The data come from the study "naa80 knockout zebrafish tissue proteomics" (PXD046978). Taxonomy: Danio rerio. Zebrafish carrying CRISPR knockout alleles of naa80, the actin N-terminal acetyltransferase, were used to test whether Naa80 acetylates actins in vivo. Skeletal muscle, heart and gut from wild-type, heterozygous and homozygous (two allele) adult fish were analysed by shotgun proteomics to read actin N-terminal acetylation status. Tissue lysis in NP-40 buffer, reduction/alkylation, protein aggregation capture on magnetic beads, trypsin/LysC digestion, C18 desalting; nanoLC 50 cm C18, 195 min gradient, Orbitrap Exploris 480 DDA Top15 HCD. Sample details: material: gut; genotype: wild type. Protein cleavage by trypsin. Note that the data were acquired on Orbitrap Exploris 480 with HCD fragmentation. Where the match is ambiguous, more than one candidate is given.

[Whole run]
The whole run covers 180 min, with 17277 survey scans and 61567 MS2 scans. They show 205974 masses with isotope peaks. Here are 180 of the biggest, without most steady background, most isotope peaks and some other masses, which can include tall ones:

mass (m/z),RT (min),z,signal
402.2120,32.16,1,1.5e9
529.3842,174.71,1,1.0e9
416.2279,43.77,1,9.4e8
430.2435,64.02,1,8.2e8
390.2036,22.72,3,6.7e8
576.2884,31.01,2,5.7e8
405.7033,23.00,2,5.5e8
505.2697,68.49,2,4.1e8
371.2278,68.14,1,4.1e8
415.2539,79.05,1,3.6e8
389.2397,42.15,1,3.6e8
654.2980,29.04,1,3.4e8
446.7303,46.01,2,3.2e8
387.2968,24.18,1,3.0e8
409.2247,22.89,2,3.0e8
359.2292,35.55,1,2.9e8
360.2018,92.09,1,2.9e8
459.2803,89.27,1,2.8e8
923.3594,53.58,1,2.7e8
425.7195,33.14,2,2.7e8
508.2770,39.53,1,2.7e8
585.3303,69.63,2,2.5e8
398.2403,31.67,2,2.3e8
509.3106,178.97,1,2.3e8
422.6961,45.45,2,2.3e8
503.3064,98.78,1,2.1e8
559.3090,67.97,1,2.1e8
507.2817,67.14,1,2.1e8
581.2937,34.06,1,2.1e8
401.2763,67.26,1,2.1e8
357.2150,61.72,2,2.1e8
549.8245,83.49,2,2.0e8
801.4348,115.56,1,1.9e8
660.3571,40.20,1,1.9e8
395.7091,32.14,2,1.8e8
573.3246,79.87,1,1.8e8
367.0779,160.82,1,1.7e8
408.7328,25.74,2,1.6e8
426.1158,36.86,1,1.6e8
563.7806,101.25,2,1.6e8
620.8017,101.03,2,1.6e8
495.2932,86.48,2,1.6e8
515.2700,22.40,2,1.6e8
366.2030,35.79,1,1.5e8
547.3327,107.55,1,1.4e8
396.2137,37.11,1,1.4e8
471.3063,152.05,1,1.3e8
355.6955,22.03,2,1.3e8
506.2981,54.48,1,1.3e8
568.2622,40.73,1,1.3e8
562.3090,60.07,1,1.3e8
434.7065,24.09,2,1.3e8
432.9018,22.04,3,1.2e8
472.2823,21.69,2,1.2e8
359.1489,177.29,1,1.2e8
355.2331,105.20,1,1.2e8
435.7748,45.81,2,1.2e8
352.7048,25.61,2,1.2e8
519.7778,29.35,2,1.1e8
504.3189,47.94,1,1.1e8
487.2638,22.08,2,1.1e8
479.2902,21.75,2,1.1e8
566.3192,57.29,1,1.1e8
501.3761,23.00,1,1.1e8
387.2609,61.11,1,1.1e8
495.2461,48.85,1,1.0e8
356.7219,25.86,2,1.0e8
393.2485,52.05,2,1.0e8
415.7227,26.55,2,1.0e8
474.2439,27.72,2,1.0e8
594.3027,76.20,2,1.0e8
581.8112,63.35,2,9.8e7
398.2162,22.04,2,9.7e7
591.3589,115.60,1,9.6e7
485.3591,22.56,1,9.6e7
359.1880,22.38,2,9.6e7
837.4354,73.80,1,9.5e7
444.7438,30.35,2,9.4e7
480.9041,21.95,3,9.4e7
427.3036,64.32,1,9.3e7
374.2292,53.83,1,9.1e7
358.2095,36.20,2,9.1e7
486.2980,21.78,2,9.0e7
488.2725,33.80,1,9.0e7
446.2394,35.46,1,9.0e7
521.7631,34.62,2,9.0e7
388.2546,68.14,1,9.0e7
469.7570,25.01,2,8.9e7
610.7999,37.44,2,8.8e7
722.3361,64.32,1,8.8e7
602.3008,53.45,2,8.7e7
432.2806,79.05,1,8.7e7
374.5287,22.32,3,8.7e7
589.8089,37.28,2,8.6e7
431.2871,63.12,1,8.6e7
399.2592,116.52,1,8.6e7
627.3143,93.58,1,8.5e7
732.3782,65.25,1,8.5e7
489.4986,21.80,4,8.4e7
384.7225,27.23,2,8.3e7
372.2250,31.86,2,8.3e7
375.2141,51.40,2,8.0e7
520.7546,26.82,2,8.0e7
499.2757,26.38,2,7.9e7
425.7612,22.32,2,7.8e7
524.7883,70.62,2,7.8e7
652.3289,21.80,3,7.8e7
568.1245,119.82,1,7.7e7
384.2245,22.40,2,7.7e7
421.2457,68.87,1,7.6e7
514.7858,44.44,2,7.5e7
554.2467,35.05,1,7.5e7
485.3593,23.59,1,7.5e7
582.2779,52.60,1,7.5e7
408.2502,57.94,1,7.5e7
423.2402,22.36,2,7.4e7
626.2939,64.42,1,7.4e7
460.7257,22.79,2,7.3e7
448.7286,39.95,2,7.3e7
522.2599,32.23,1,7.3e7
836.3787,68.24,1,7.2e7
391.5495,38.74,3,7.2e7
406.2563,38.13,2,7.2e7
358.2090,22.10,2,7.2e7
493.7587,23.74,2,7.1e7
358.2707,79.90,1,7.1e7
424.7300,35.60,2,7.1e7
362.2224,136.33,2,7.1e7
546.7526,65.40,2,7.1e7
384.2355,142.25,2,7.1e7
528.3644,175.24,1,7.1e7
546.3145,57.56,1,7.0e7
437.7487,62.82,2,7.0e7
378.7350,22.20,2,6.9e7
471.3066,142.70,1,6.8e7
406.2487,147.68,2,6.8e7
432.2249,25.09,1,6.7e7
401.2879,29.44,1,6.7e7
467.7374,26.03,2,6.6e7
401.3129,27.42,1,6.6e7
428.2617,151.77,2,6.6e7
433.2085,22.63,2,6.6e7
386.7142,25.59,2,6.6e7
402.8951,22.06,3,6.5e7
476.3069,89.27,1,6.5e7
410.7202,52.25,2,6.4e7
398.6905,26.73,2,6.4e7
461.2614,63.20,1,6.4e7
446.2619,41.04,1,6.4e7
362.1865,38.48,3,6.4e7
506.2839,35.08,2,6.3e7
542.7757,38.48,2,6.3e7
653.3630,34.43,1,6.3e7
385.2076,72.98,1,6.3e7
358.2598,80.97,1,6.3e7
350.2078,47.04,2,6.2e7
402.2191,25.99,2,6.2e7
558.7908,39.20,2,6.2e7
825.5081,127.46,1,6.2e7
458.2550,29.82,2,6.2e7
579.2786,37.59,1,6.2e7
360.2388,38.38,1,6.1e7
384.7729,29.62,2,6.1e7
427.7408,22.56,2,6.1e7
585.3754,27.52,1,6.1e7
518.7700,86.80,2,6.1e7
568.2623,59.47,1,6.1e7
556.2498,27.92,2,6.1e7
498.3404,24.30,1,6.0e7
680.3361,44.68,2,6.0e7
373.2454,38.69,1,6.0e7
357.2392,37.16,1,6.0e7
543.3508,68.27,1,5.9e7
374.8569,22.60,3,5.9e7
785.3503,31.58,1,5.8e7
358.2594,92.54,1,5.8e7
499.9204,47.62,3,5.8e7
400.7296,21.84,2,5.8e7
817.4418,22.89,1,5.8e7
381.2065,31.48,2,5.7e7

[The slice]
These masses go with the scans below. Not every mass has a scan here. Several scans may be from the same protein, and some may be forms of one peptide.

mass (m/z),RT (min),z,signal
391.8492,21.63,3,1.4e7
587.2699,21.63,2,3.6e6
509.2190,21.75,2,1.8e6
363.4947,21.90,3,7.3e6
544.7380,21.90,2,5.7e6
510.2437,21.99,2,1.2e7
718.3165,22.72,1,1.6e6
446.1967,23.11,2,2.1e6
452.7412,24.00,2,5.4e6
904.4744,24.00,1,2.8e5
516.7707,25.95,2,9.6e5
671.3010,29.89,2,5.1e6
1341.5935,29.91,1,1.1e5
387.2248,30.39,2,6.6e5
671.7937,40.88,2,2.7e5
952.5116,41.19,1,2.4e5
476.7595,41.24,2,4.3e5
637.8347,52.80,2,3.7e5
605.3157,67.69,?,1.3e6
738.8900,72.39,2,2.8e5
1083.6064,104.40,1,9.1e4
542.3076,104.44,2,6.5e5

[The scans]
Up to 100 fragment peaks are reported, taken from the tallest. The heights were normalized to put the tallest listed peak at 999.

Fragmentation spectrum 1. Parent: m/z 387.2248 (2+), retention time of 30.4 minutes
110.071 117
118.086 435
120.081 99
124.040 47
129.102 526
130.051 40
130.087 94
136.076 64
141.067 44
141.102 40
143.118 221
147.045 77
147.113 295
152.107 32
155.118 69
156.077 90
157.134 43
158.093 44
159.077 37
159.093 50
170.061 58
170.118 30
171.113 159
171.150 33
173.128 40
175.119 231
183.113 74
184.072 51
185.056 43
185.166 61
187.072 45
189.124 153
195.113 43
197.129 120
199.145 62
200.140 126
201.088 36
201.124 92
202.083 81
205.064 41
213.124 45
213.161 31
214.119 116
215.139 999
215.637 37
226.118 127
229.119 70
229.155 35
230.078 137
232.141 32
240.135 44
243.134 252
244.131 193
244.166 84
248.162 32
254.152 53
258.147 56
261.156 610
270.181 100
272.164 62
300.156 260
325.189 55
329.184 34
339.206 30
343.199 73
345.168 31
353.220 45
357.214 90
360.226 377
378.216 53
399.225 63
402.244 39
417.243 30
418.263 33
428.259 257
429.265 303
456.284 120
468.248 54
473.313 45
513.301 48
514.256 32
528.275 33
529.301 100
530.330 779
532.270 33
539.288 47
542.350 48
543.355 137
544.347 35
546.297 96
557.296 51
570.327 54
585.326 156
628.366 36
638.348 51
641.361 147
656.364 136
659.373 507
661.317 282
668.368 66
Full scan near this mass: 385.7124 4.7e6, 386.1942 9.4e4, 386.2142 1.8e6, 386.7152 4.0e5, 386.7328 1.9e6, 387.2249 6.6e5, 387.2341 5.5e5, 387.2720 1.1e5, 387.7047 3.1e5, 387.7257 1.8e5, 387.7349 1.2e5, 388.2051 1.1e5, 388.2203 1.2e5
Potential peptides: {"KEVVEAV": "possible, 55%", "another sequence or form": "possible, 45%"}
Marked peaks:
118.086: y(1)
171.113: y(2)-18
189.124: y(2)
240.135: b(2)-18
258.147: b(2)
300.156: y(3)-18
339.206: b(3)-18
357.214: b(3)
378.216: prec-18^2
399.225: y(4)-18
456.284: b(4)
585.326: b(5)
628.366: a(6)
638.348: b(6)-18
656.364: b(6)

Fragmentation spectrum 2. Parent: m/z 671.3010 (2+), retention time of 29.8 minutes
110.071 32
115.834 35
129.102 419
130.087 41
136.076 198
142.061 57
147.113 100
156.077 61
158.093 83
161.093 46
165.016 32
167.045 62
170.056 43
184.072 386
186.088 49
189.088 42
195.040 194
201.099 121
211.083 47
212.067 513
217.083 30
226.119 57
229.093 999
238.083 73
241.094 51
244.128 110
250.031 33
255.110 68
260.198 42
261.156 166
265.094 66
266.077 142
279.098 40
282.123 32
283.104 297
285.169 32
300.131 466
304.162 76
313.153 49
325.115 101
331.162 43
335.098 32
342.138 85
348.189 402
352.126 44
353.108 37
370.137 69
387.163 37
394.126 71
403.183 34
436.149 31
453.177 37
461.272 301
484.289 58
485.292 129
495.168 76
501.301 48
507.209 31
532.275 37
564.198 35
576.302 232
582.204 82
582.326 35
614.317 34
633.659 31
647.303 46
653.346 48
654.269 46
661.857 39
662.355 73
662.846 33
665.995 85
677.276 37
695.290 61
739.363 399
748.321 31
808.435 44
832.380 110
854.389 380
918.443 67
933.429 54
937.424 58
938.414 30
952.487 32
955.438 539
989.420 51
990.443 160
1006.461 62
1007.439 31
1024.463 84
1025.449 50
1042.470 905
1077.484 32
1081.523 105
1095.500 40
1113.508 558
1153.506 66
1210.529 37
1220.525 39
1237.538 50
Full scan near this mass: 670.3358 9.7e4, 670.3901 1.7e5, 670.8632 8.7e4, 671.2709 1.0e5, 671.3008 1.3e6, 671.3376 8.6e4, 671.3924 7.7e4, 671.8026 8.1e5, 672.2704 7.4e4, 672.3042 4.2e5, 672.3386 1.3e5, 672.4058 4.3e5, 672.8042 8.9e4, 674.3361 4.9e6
Potential peptides: {"NNASTDYDLSNK": "confident, 99%"}
Marked peaks:
129.102: y(1)-18
130.087: y(1)-17
136.076: Imm-Y
147.113: y(1)
158.093: internal NA-28
161.093: internal ST-28
186.088: internal NA
189.088: internal ST
201.099: a(2)
211.083: b(2)-18
212.067: b(2)-17
217.083: internal TD
229.093: b(2)
244.128: y(2)-17
261.156: y(2)
279.098: internal DY
282.123: b(3)-18
283.104: b(3)-17
300.131: b(3)
331.162: y(3)-17
348.189: y(3)
370.137: b(4)-17
387.163: b(4)
394.126: internal DYD
461.272: y(4)
507.209: internal DYDL
576.302: y(5)
739.363: y(6)
854.389: y(7)
937.424: y(8)-18
938.414: y(8)-17
955.438: y(8)
1024.463: y(9)-18
1025.449: y(9)-17
1042.470: y(9)
1095.500: y(10)-18
1113.508: y(10)
1210.529: y(11)-17

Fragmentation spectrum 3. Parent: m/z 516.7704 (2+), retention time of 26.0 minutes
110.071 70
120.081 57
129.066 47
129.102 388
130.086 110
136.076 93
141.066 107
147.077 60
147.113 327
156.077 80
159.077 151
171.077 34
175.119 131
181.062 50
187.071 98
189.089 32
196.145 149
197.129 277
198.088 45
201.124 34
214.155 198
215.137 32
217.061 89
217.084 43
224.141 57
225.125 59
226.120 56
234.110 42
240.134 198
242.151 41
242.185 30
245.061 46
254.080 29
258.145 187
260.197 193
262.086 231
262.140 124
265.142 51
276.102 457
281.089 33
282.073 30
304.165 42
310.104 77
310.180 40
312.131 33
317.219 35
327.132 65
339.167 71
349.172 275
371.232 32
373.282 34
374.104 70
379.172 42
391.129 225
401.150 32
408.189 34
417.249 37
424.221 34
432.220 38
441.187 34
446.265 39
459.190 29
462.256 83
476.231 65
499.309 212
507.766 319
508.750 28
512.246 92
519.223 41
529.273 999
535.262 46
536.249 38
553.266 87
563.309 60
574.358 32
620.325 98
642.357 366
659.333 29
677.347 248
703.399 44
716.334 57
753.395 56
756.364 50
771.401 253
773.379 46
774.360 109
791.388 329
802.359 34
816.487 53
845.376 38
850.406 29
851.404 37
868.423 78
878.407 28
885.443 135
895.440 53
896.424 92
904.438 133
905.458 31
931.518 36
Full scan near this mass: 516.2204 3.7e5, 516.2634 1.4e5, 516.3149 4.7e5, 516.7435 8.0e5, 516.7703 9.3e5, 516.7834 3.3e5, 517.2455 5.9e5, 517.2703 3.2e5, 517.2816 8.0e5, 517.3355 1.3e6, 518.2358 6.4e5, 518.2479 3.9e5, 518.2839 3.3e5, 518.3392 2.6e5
Potential peptides: {"QLNGGTISDK": "confident, 99%"}
Marked peaks:
129.102: y(1)-18
130.086: y(1)-17
147.113: y(1)
214.155: a(2)
224.141: b(2)-18
225.125: b(2)-17
242.151: b(2)
262.140: y(2)
339.167: b(3)-17
349.172: y(3)
462.256: y(4)
507.766: prec-18^2
563.309: y(5)
620.325: y(6)
659.333: y(7)-18
677.347: y(7)
753.395: b(8)-18
771.401: b(8)
773.379: y(8)-18
774.360: y(8)-17
791.388: y(8)
868.423: b(9)-18

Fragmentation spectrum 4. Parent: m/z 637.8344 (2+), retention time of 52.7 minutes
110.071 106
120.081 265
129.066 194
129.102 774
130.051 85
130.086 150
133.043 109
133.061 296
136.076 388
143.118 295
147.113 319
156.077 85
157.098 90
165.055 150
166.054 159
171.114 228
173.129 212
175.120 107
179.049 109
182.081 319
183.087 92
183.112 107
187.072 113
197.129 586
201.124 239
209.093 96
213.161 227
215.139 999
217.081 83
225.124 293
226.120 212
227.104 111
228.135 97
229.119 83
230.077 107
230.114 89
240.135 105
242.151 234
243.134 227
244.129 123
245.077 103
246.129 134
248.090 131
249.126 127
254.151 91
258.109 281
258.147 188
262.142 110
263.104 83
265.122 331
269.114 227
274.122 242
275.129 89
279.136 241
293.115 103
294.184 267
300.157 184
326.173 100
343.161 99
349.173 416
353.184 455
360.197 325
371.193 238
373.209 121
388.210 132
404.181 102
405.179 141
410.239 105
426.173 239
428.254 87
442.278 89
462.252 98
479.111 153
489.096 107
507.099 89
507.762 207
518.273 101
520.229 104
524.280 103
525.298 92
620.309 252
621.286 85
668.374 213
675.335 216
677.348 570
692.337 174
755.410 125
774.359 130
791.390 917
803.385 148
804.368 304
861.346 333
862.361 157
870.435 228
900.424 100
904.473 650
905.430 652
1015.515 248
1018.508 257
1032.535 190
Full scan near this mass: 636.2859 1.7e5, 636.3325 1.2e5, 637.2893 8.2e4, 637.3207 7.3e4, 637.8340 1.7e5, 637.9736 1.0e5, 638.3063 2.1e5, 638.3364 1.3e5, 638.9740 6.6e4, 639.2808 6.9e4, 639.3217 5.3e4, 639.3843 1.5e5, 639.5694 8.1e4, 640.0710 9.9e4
Relative to scan 3, the neutral mass is about 242.13 Da heavier. The peaks in common include scan 3's y(1), y(2), y(3), y(4), y(7) and y(8).
Potential peptides: {"EIQLNGGTISDK": "confident, 99%"}
Marked peaks:
129.102: y(1)-18
130.086: y(1)-17
147.113: y(1)
215.139: a(2)
225.124: b(2)-18
243.134: b(2)
244.129: y(2)-18
262.142: y(2)
349.173: y(3)
353.184: b(3)-18
371.193: b(3)
462.252: y(4)
507.762: y(10)-18^2
677.348: y(7)
774.359: y(8)-17
791.390: y(8)
904.473: y(9)
1015.515: y(10)-17
1032.535: y(10)

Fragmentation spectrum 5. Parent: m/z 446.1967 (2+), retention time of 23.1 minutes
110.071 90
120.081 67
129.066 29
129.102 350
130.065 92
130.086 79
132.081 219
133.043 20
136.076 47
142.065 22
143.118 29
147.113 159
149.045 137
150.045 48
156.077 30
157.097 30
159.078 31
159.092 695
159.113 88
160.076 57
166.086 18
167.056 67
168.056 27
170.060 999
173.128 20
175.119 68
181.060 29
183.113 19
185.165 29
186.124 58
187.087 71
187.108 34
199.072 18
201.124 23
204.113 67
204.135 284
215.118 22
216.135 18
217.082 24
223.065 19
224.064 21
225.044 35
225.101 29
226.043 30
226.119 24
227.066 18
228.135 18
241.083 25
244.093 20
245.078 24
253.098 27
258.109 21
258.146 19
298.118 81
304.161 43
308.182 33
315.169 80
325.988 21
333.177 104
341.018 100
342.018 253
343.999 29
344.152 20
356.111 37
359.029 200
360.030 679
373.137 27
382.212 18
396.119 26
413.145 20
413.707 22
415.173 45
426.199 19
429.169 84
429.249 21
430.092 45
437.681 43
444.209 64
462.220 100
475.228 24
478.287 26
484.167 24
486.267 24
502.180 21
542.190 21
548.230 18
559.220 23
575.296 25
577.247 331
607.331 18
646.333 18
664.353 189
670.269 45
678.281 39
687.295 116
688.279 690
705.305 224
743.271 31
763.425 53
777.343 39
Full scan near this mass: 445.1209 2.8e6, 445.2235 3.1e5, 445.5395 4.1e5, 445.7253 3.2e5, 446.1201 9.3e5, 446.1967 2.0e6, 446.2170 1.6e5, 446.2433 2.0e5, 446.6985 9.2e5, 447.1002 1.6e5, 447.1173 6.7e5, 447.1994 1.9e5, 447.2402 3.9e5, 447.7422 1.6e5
Potential peptides: {"WQDEEGK": "confident, 99%"}
Marked peaks:
129.102: y(1)-18
130.086: y(1)-17
147.113: y(1)
159.092: Imm-W
186.124: y(2)-18
187.108: y(2)-17
204.135: y(2)
298.118: b(2)-17
315.169: y(3)-18
333.177: y(3)
344.152: y(6)-18^2
373.137: internal QDE
413.145: b(3)-17
437.681: prec-17^2
444.209: y(4)-18
462.220: y(4)
502.180: internal QDEE
542.190: b(4)-17
559.220: b(4)
577.247: y(5)
687.295: y(6)-18
688.279: y(6)-17
705.305: y(6)

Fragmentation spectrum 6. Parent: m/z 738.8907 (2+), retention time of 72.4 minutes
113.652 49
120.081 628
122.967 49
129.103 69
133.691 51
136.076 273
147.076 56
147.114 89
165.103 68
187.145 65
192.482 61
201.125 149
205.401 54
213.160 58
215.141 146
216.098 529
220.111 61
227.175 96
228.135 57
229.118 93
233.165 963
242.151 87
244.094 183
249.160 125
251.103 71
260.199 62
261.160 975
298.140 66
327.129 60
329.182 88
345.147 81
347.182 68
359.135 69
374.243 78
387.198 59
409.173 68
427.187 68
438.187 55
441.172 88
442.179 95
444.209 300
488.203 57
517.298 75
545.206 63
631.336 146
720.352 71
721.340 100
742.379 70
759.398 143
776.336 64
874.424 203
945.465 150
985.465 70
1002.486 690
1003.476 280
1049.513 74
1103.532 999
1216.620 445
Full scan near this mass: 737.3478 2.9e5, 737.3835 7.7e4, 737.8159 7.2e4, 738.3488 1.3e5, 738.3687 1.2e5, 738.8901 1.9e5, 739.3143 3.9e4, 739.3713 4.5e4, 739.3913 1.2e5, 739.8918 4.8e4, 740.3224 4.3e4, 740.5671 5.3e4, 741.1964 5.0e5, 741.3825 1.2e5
Potential peptides: {"FLITGADQNQELK": "confident, 99%"}
Marked peaks:
120.081: Imm-F
129.103: y(1)-18
147.114: y(1)
187.145: internal IT-28
215.141: internal IT
216.098: internal DQ-28
227.175: internal LI
233.165: a(2)
244.094: internal DQ
260.199: y(2)
261.160: b(2)
374.243: b(3)
517.298: y(4)
631.336: y(5)
742.379: y(6)-17
759.398: y(6)
874.424: y(7)
945.465: y(8)
985.465: y(9)-17
1002.486: y(9)
1103.532: y(10)
1216.620: y(11)

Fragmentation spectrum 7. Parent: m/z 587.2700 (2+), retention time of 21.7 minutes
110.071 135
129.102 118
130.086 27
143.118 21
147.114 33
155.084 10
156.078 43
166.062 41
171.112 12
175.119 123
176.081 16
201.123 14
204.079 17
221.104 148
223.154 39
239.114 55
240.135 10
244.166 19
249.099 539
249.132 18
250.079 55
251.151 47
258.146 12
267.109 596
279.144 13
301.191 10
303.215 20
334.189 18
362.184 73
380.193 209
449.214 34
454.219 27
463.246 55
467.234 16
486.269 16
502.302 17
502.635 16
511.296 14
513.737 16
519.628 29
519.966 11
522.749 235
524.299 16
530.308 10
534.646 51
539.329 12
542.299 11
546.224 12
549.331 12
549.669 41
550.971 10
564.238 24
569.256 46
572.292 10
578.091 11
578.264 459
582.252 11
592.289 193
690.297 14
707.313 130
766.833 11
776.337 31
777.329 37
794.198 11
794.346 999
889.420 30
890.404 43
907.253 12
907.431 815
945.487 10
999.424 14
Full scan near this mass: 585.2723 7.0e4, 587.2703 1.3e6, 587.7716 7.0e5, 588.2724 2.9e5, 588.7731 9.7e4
Potential peptides: {"EHISDEC[+57.0215]KR": "confident, 99%"}
Marked peaks:
110.071: Imm-H
175.119: y(1)
201.123: internal IS
223.154: internal HI-28
239.114: a(2)
249.099: b(2)-18
251.151: internal HI
267.109: b(2)
303.215: y(2)
362.184: b(3)-18
380.193: b(3)
449.214: b(4)-18
454.219: y(7)^2
463.246: y(3)
522.749: y(8)^2
564.238: b(5)-18
578.264: prec-18^2
582.252: b(5)
592.289: y(4)
707.313: y(5)
776.337: y(6)-18
794.346: y(6)
889.420: y(7)-18
890.404: y(7)-17
907.431: y(7)
999.424: b(8)

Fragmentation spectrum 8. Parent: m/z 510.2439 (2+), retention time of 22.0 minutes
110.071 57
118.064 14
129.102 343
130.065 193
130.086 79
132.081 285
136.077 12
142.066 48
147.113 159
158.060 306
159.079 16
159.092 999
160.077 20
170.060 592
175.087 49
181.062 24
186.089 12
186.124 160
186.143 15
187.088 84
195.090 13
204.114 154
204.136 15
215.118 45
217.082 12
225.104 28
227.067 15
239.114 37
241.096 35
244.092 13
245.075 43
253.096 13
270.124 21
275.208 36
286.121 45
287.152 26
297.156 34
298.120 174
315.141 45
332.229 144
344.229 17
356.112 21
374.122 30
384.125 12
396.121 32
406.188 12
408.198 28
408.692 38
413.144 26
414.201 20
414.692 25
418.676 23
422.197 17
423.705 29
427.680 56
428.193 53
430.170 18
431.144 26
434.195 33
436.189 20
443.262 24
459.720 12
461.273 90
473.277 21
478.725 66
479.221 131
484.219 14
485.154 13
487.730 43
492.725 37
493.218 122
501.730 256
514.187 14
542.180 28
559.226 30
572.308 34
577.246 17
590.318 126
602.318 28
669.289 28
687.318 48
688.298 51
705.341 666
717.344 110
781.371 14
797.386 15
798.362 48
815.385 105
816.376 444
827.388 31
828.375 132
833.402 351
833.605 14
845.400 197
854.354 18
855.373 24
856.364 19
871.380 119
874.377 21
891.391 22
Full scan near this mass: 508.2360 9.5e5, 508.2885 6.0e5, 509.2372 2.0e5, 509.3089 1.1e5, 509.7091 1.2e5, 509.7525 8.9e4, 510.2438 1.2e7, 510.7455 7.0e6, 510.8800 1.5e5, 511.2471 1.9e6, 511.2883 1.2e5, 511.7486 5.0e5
Against scan 5, the neutral mass is about 128.09 Da heavier. The peaks in common include that scan's y(1). Shifted by that mass: that scan's y(2) to 332.229 (y(3) here), y(3) to 461.273 (y(4) here), y(4) to 590.318 (y(5) here), y(5) to 705.341 (y(6) here), y(6) to 833.402 (y(7) here).
Potential peptides: {"WQDEEGKK": "confident, 99%"}
Marked peaks:
129.102: y(1)-18
130.086: y(1)-17
147.113: y(1)
159.092: Imm-W
186.124: internal GK
217.082: internal DE-28
227.067: internal DE-18
244.092: internal QD
245.075: internal DE
275.208: y(2)
287.152: a(2)
298.120: b(2)-17
332.229: y(3)
356.112: internal DEE-18
374.122: internal DEE
408.198: y(7)-18^2
408.692: y(7)-17^2
413.144: b(3)-17
430.170: b(3)
431.144: internal DEEG
443.262: y(4)-18
461.273: y(4)
501.730: prec-17^2
572.308: y(5)-18
590.318: y(5)
705.341: y(6)
815.385: y(7)-18
816.376: y(7)-17
833.402: y(7)
855.373: b(7)-18

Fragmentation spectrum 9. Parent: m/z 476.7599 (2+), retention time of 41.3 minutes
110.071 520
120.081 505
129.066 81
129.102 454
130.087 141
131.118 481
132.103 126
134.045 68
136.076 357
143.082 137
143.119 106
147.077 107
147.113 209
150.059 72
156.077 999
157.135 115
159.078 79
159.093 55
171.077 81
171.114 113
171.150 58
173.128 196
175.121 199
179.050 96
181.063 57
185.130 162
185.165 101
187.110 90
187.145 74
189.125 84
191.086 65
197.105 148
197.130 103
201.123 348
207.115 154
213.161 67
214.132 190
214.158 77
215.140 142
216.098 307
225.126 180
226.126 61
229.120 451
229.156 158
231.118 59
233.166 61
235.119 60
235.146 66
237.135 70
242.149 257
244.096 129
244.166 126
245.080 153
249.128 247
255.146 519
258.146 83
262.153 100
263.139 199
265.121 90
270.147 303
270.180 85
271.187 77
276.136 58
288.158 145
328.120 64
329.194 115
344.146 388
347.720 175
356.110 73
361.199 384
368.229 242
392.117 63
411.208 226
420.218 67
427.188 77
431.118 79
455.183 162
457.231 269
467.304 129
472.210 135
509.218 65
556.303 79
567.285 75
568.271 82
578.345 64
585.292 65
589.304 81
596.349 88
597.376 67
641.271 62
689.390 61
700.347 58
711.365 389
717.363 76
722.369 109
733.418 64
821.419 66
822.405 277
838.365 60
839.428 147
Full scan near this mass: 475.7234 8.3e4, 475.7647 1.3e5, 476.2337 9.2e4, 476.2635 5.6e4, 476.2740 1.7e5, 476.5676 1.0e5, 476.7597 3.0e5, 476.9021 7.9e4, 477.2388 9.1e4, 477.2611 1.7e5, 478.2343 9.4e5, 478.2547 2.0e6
Potential peptides: {"IQDEVIVH": "confident, 99%"}
Marked peaks:
110.071: Imm-H
156.077: y(1)
214.158: a(2)
225.126: b(2)-17
237.135: y(2)-18
242.149: b(2)
255.146: y(2)
344.146: internal DEV
368.229: y(3)
411.208: y(7)-18^2
420.218: y(7)^2
457.231: internal DEVI
467.304: y(4)
567.285: b(5)-18
568.271: b(5)-17
585.292: b(5)
596.349: y(5)
711.365: y(6)
821.419: y(7)-18
822.405: y(7)-17
839.428: y(7)

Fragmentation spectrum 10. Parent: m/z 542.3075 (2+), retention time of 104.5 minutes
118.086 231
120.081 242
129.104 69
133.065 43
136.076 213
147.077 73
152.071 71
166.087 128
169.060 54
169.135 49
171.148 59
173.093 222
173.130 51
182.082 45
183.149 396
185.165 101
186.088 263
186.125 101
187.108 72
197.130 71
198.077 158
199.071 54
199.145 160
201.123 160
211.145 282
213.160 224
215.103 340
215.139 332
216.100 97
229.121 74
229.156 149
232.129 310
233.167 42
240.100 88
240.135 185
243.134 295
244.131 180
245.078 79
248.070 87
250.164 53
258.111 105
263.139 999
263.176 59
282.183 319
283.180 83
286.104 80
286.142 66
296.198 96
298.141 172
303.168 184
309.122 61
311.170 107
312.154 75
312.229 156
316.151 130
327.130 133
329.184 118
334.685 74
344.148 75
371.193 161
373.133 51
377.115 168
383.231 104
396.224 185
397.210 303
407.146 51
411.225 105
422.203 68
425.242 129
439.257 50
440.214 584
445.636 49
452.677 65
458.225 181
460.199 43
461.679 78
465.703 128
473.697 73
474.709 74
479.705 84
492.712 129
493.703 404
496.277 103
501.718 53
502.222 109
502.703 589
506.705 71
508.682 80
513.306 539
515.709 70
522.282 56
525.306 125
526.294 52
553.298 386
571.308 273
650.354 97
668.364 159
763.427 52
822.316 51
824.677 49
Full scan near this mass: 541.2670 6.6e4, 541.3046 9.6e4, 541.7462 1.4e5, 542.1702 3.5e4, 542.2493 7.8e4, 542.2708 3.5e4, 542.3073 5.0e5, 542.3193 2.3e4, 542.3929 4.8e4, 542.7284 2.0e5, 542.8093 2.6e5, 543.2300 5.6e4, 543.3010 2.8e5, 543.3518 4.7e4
Potential peptides: {"LEQSIPIANV": "confident, 99%"}
Marked peaks:
118.086: y(1)
215.103: y(2)-17
215.139: a(2)
232.129: y(2)
243.134: b(2)
282.183: internal PIA
286.142: y(3)-17
303.168: y(3)
311.170: internal QSI-18
329.184: internal QSI
371.193: b(3)
396.224: internal PIAN
440.214: b(4)-18
458.225: b(4)
496.277: y(5)-17
513.306: y(5)
553.298: b(5)-18
571.308: b(5)
650.354: b(6)-18
668.364: b(6)

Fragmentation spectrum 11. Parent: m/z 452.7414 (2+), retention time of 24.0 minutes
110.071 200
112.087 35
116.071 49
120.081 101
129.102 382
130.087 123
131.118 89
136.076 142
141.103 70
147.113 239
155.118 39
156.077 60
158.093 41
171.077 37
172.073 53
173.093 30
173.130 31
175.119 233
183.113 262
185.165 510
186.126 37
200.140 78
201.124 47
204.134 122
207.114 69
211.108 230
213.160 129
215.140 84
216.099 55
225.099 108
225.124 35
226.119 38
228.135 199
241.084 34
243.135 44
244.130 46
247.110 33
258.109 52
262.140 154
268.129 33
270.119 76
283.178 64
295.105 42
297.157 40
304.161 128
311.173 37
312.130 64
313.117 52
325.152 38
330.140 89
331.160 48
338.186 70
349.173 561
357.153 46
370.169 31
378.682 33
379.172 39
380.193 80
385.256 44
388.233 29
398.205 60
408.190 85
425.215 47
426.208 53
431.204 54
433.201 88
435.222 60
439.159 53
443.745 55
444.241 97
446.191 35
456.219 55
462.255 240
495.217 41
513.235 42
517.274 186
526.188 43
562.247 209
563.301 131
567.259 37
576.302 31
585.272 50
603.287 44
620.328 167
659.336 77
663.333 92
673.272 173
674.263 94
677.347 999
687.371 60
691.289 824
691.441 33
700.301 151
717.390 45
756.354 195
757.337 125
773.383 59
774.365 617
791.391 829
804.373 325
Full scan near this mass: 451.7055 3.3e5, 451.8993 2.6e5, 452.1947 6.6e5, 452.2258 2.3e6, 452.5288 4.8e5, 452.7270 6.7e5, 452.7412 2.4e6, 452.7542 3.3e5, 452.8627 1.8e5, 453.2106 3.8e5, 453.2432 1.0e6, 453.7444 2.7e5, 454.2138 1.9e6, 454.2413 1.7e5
Relative to scan 3, this peptide measures about 128.06 Da lighter. Shared peaks include scan 3's y(1), y(2), y(3), y(4), y(5), y(6), y(7) and y(8).
Potential peptides: {"LNGGTISDK": "confident, 99%"}
Marked peaks:
129.102: y(1)-18
130.087: y(1)-17
147.113: y(1)
172.073: internal NG
173.130: internal IS-28
183.113: internal IS-18
200.140: a(2)
201.124: internal IS
211.108: b(2)-17
215.140: internal TI
216.099: internal GGT
228.135: b(2)
244.130: y(2)-18
262.140: y(2)
268.129: b(3)-17
325.152: b(4)-17
330.140: internal NGGT
331.160: y(3)-18
349.173: y(3)
425.215: b(5)-18
462.255: y(4)
563.301: y(5)
620.328: y(6)
659.336: y(7)-18
677.347: y(7)
773.383: y(8)-18
774.365: y(8)-17
791.391: y(8)

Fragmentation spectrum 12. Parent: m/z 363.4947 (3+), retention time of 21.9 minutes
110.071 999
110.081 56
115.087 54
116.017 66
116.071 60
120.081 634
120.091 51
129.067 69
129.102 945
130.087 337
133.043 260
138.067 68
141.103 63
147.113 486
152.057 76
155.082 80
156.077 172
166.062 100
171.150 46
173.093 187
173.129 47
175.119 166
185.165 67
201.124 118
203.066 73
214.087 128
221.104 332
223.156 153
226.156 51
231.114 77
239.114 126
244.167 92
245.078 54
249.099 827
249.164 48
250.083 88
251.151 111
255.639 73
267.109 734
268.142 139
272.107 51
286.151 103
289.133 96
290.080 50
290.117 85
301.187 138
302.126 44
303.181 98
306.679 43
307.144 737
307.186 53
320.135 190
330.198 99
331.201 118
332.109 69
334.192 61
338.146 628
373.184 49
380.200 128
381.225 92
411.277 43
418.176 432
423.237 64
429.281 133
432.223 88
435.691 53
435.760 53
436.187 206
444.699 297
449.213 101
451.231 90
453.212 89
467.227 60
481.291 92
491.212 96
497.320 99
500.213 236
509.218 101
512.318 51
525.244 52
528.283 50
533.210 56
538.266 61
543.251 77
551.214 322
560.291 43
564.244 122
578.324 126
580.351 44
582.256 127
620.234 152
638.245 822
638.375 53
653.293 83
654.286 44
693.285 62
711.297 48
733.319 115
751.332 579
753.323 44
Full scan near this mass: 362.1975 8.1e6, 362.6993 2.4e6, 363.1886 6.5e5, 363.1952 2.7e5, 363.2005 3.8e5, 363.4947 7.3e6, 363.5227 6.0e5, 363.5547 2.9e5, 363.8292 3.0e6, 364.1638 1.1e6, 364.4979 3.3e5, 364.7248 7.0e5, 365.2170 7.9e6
Potential peptides: {"AEHISDEC[+57.0215]K": "confident, 99%"}
Marked peaks:
110.071: Imm-H
129.102: y(1)-18
130.087: y(1)-17
133.043: Imm-C(cam)
147.113: y(1)
173.093: a(2)
173.129: internal IS-28
201.124: internal IS
203.066: internal SD
223.156: internal HI-28
245.078: internal DE
251.151: internal HI
267.109: y(4)-18^2
289.133: y(2)-18
290.080: internal EC[+57.0215]
290.117: y(2)-17
307.144: y(2)
320.135: b(3)-18
332.109: internal SDE
338.146: b(3)
418.176: y(3)-18
423.237: a(4)
435.691: y(7)-18^2
436.187: y(3)
444.699: y(7)^2
451.231: b(4)
453.212: internal HISD
467.227: internal EHIS
500.213: y(8)-18^2
509.218: y(8)^2
533.210: y(4)-18
538.266: b(5)
551.214: y(4)
620.234: y(5)-18
638.245: y(5)
653.293: b(6)
733.319: y(6)-18
751.332: y(6)

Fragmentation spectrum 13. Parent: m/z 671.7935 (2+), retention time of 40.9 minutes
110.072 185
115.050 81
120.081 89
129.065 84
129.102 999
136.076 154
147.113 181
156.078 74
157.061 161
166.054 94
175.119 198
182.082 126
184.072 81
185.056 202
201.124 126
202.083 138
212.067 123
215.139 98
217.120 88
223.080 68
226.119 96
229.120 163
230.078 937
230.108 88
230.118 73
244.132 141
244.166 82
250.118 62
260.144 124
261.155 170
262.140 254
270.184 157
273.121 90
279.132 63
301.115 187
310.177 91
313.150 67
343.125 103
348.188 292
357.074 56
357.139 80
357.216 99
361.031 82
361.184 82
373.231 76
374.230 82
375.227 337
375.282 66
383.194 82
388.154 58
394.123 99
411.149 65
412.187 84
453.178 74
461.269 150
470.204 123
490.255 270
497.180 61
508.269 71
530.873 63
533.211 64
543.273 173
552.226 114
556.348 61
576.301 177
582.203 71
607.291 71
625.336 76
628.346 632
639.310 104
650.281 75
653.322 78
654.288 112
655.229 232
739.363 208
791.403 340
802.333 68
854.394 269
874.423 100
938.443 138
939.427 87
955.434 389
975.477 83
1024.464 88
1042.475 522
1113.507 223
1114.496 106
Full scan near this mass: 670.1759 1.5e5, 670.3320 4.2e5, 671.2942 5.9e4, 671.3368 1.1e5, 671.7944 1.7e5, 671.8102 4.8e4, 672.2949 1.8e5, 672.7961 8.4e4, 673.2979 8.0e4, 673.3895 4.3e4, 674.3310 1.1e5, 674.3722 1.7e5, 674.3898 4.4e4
Compared with scan 2, this peptide measures about 0.98 Da heavier. The peaks in common include that scan's y(3), y(4), y(5), y(6), y(7), y(8), y(9) and y(10). Moved by the same mass: that scan's b(2) to 230.078, b(3) to 301.115, b(4) to 388.154.
Potential peptides: {"NN[+0.9840]ASTDYDLSNK": "possible, 50%", "N[+0.9840]NASTDYDLSNK": "possible, 45%"}
Too few site-determining ions to place the modification firmly.
Marked peaks (first sequence):
129.102: y(1)-18
136.076: Imm-Y
147.113: y(1)
202.083: a(2)
212.067: b(2)-18
230.078: b(2)
244.132: y(2)-17
261.155: y(2)
273.121: a(3)
301.115: b(3)
348.188: y(3)
361.184: y(6)-18^2
388.154: b(4)
394.123: internal DYD
461.269: y(4)
576.301: y(5)
739.363: y(6)
854.394: y(7)
955.434: y(8)
1024.464: y(9)-18
1042.475: y(9)
1113.507: y(10)

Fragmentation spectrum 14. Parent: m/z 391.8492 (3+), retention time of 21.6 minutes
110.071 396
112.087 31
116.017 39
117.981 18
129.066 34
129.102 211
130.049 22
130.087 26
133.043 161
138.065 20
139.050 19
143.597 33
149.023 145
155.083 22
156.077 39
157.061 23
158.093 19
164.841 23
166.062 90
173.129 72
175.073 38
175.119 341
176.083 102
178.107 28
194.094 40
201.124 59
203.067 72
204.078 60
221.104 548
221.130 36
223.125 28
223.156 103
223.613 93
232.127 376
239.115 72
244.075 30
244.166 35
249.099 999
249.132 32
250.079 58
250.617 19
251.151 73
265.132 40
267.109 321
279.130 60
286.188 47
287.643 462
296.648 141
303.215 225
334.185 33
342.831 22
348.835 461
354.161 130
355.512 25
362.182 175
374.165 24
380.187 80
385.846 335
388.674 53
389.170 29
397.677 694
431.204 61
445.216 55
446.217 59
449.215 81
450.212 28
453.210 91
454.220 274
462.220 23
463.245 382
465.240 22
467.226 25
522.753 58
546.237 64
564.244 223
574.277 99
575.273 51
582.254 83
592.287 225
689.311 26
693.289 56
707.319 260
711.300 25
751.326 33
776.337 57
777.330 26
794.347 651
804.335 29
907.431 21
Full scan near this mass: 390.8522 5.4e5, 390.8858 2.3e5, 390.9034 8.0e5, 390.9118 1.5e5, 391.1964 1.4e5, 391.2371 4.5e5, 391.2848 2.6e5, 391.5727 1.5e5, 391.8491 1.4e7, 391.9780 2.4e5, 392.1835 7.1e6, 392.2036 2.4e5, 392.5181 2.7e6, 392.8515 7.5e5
The same neutral mass as scan 7, at another charge and at about the same time. Recurring here: scan 7's y(2), y(3), y(4), y(5), y(6), y(7), y(7)^2 and y(8)^2.
Potential peptides: {"EHISDEC[+57.0215]KR": "confident, 99%"}
Marked peaks:
110.071: Imm-H
112.087: Imm-R-17
133.043: Imm-C(cam)
143.597: y(2)-17^2
158.093: y(1)-17
173.129: internal IS-28
175.073: internal SD-28
175.119: y(1)
201.124: internal IS
203.067: internal SD
223.156: internal HI-28
223.613: y(3)-17^2
232.127: y(3)^2
239.115: a(2)
249.099: b(2)-18
251.151: internal HI
267.109: b(2)
286.188: y(2)-17
287.643: y(4)-18^2
296.648: y(4)^2
303.215: y(2)
348.835: y(8)^3
354.161: y(5)^2
362.182: b(3)-18
385.846: prec-18^3
388.674: y(6)-18^2
397.677: y(6)^2
445.216: y(7)-18^2
446.217: y(3)-17
449.215: b(4)-18
453.210: internal HISD
454.220: y(7)^2
463.245: y(3)
467.226: b(4)
522.753: y(8)^2
564.244: b(5)-18
574.277: y(4)-18
582.254: b(5)
592.287: y(4)
689.311: y(5)-18
693.289: b(6)-18
707.319: y(5)
711.300: b(6)
776.337: y(6)-18
794.347: y(6)
907.431: y(7)

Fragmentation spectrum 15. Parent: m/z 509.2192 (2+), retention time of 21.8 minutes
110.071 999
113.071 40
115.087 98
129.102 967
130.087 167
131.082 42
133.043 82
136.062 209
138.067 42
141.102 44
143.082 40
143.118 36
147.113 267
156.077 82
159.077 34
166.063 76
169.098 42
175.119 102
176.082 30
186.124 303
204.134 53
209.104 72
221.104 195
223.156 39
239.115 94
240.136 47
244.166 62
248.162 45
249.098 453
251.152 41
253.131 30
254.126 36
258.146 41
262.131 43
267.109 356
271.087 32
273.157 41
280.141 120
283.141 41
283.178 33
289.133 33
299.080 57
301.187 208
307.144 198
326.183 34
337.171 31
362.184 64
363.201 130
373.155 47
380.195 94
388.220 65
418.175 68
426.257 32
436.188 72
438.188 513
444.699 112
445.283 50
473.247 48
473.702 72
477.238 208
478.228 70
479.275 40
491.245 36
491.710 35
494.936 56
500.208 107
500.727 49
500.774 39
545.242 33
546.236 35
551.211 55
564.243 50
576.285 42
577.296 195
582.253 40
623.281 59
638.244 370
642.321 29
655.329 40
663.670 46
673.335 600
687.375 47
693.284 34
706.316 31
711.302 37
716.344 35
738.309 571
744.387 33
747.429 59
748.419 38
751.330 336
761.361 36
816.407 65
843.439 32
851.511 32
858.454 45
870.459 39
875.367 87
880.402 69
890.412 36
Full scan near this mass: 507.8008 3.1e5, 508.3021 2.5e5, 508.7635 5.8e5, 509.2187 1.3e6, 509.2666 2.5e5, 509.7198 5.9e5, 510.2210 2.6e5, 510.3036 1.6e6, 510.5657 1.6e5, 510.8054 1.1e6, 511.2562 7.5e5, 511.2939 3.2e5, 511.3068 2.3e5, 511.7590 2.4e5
Relative to scan 12, this peptide measures about 71.04 Da lighter. Recurring here: that scan's y(1), y(2), y(3), y(4), y(5), y(6) and y(7)^2. Moved by the same mass: scan 12's b(3) to 267.109 (b(2) here), b(4) to 380.195 (b(3) here), b(6) to 582.253 (b(5) here).
Potential peptides: {"EHISDEC[+57.0215]K": "confident, 99%"}
Marked peaks:
110.071: Imm-H
129.102: y(1)-18
130.087: y(1)-17
133.043: Imm-C(cam)
147.113: y(1)
239.115: a(2)
249.098: b(2)-18
267.109: b(2)
289.133: y(2)-18
307.144: y(2)
362.184: b(3)-18
380.195: b(3)
418.175: y(3)-18
436.188: y(3)
444.699: y(7)^2
551.211: y(4)
564.243: b(5)-18
582.253: b(5)
638.244: y(5)
693.284: b(6)-18
711.302: b(6)
751.330: y(6)

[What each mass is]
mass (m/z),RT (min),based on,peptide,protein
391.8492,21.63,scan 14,EHISDEC[+57.0215]KR,rpl3
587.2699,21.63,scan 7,EHISDEC[+57.0215]KR,rpl3
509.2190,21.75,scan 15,EHISDEC[+57.0215]K,rpl3
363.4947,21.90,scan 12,AEHISDEC[+57.0215]K,rpl3
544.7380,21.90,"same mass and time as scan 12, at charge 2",AEHISDEC[+57.0215]K,rpl3
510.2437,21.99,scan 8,WQDEEGKK,rpl3
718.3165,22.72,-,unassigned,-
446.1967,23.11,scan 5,WQDEEGK,rpl3
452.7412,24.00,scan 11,LNGGTISDK,rpl3
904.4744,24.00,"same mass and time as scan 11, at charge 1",LNGGTISDK,rpl3
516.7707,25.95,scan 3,QLNGGTISDK,rpl3
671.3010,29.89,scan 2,NNASTDYDLSNK,rpl3
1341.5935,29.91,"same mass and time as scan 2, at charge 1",NNASTDYDLSNK,rpl3
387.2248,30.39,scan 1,KEVVEAV (uncertain),"rpl3, if the peptide is right"
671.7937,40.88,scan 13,NN[+0.9840]ASTDYDLSNK (site uncertain),rpl3
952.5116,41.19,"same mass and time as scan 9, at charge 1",IQDEVIVH,edc4
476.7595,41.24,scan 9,IQDEVIVH,edc4
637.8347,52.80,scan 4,EIQLNGGTISDK,rpl3
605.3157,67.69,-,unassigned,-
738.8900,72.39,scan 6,FLITGADQNQELK,edc4
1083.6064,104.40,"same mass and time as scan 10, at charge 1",LEQSIPIANV,rpl3
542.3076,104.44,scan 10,LEQSIPIANV,rpl3

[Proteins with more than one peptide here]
- Scans 2, 3, 4, 5, 7, 8, 10, 11, 12, 13, 14 and 15: 10 peptides of Large ribosomal subunit protein uL3 (rpl3, Q6Q418). These scans cover residues 107-116, 137-144, 182-193, 201-210 and 301-312 of its 403 residues. Scan 1 may belong here too.
- Scans 6 and 9: 2 peptides of Enhancer of mRNA-decapping protein 4 (edc4, Q1LUT1). These scans cover residues 210-217 and 366-378 of its 1384 residues.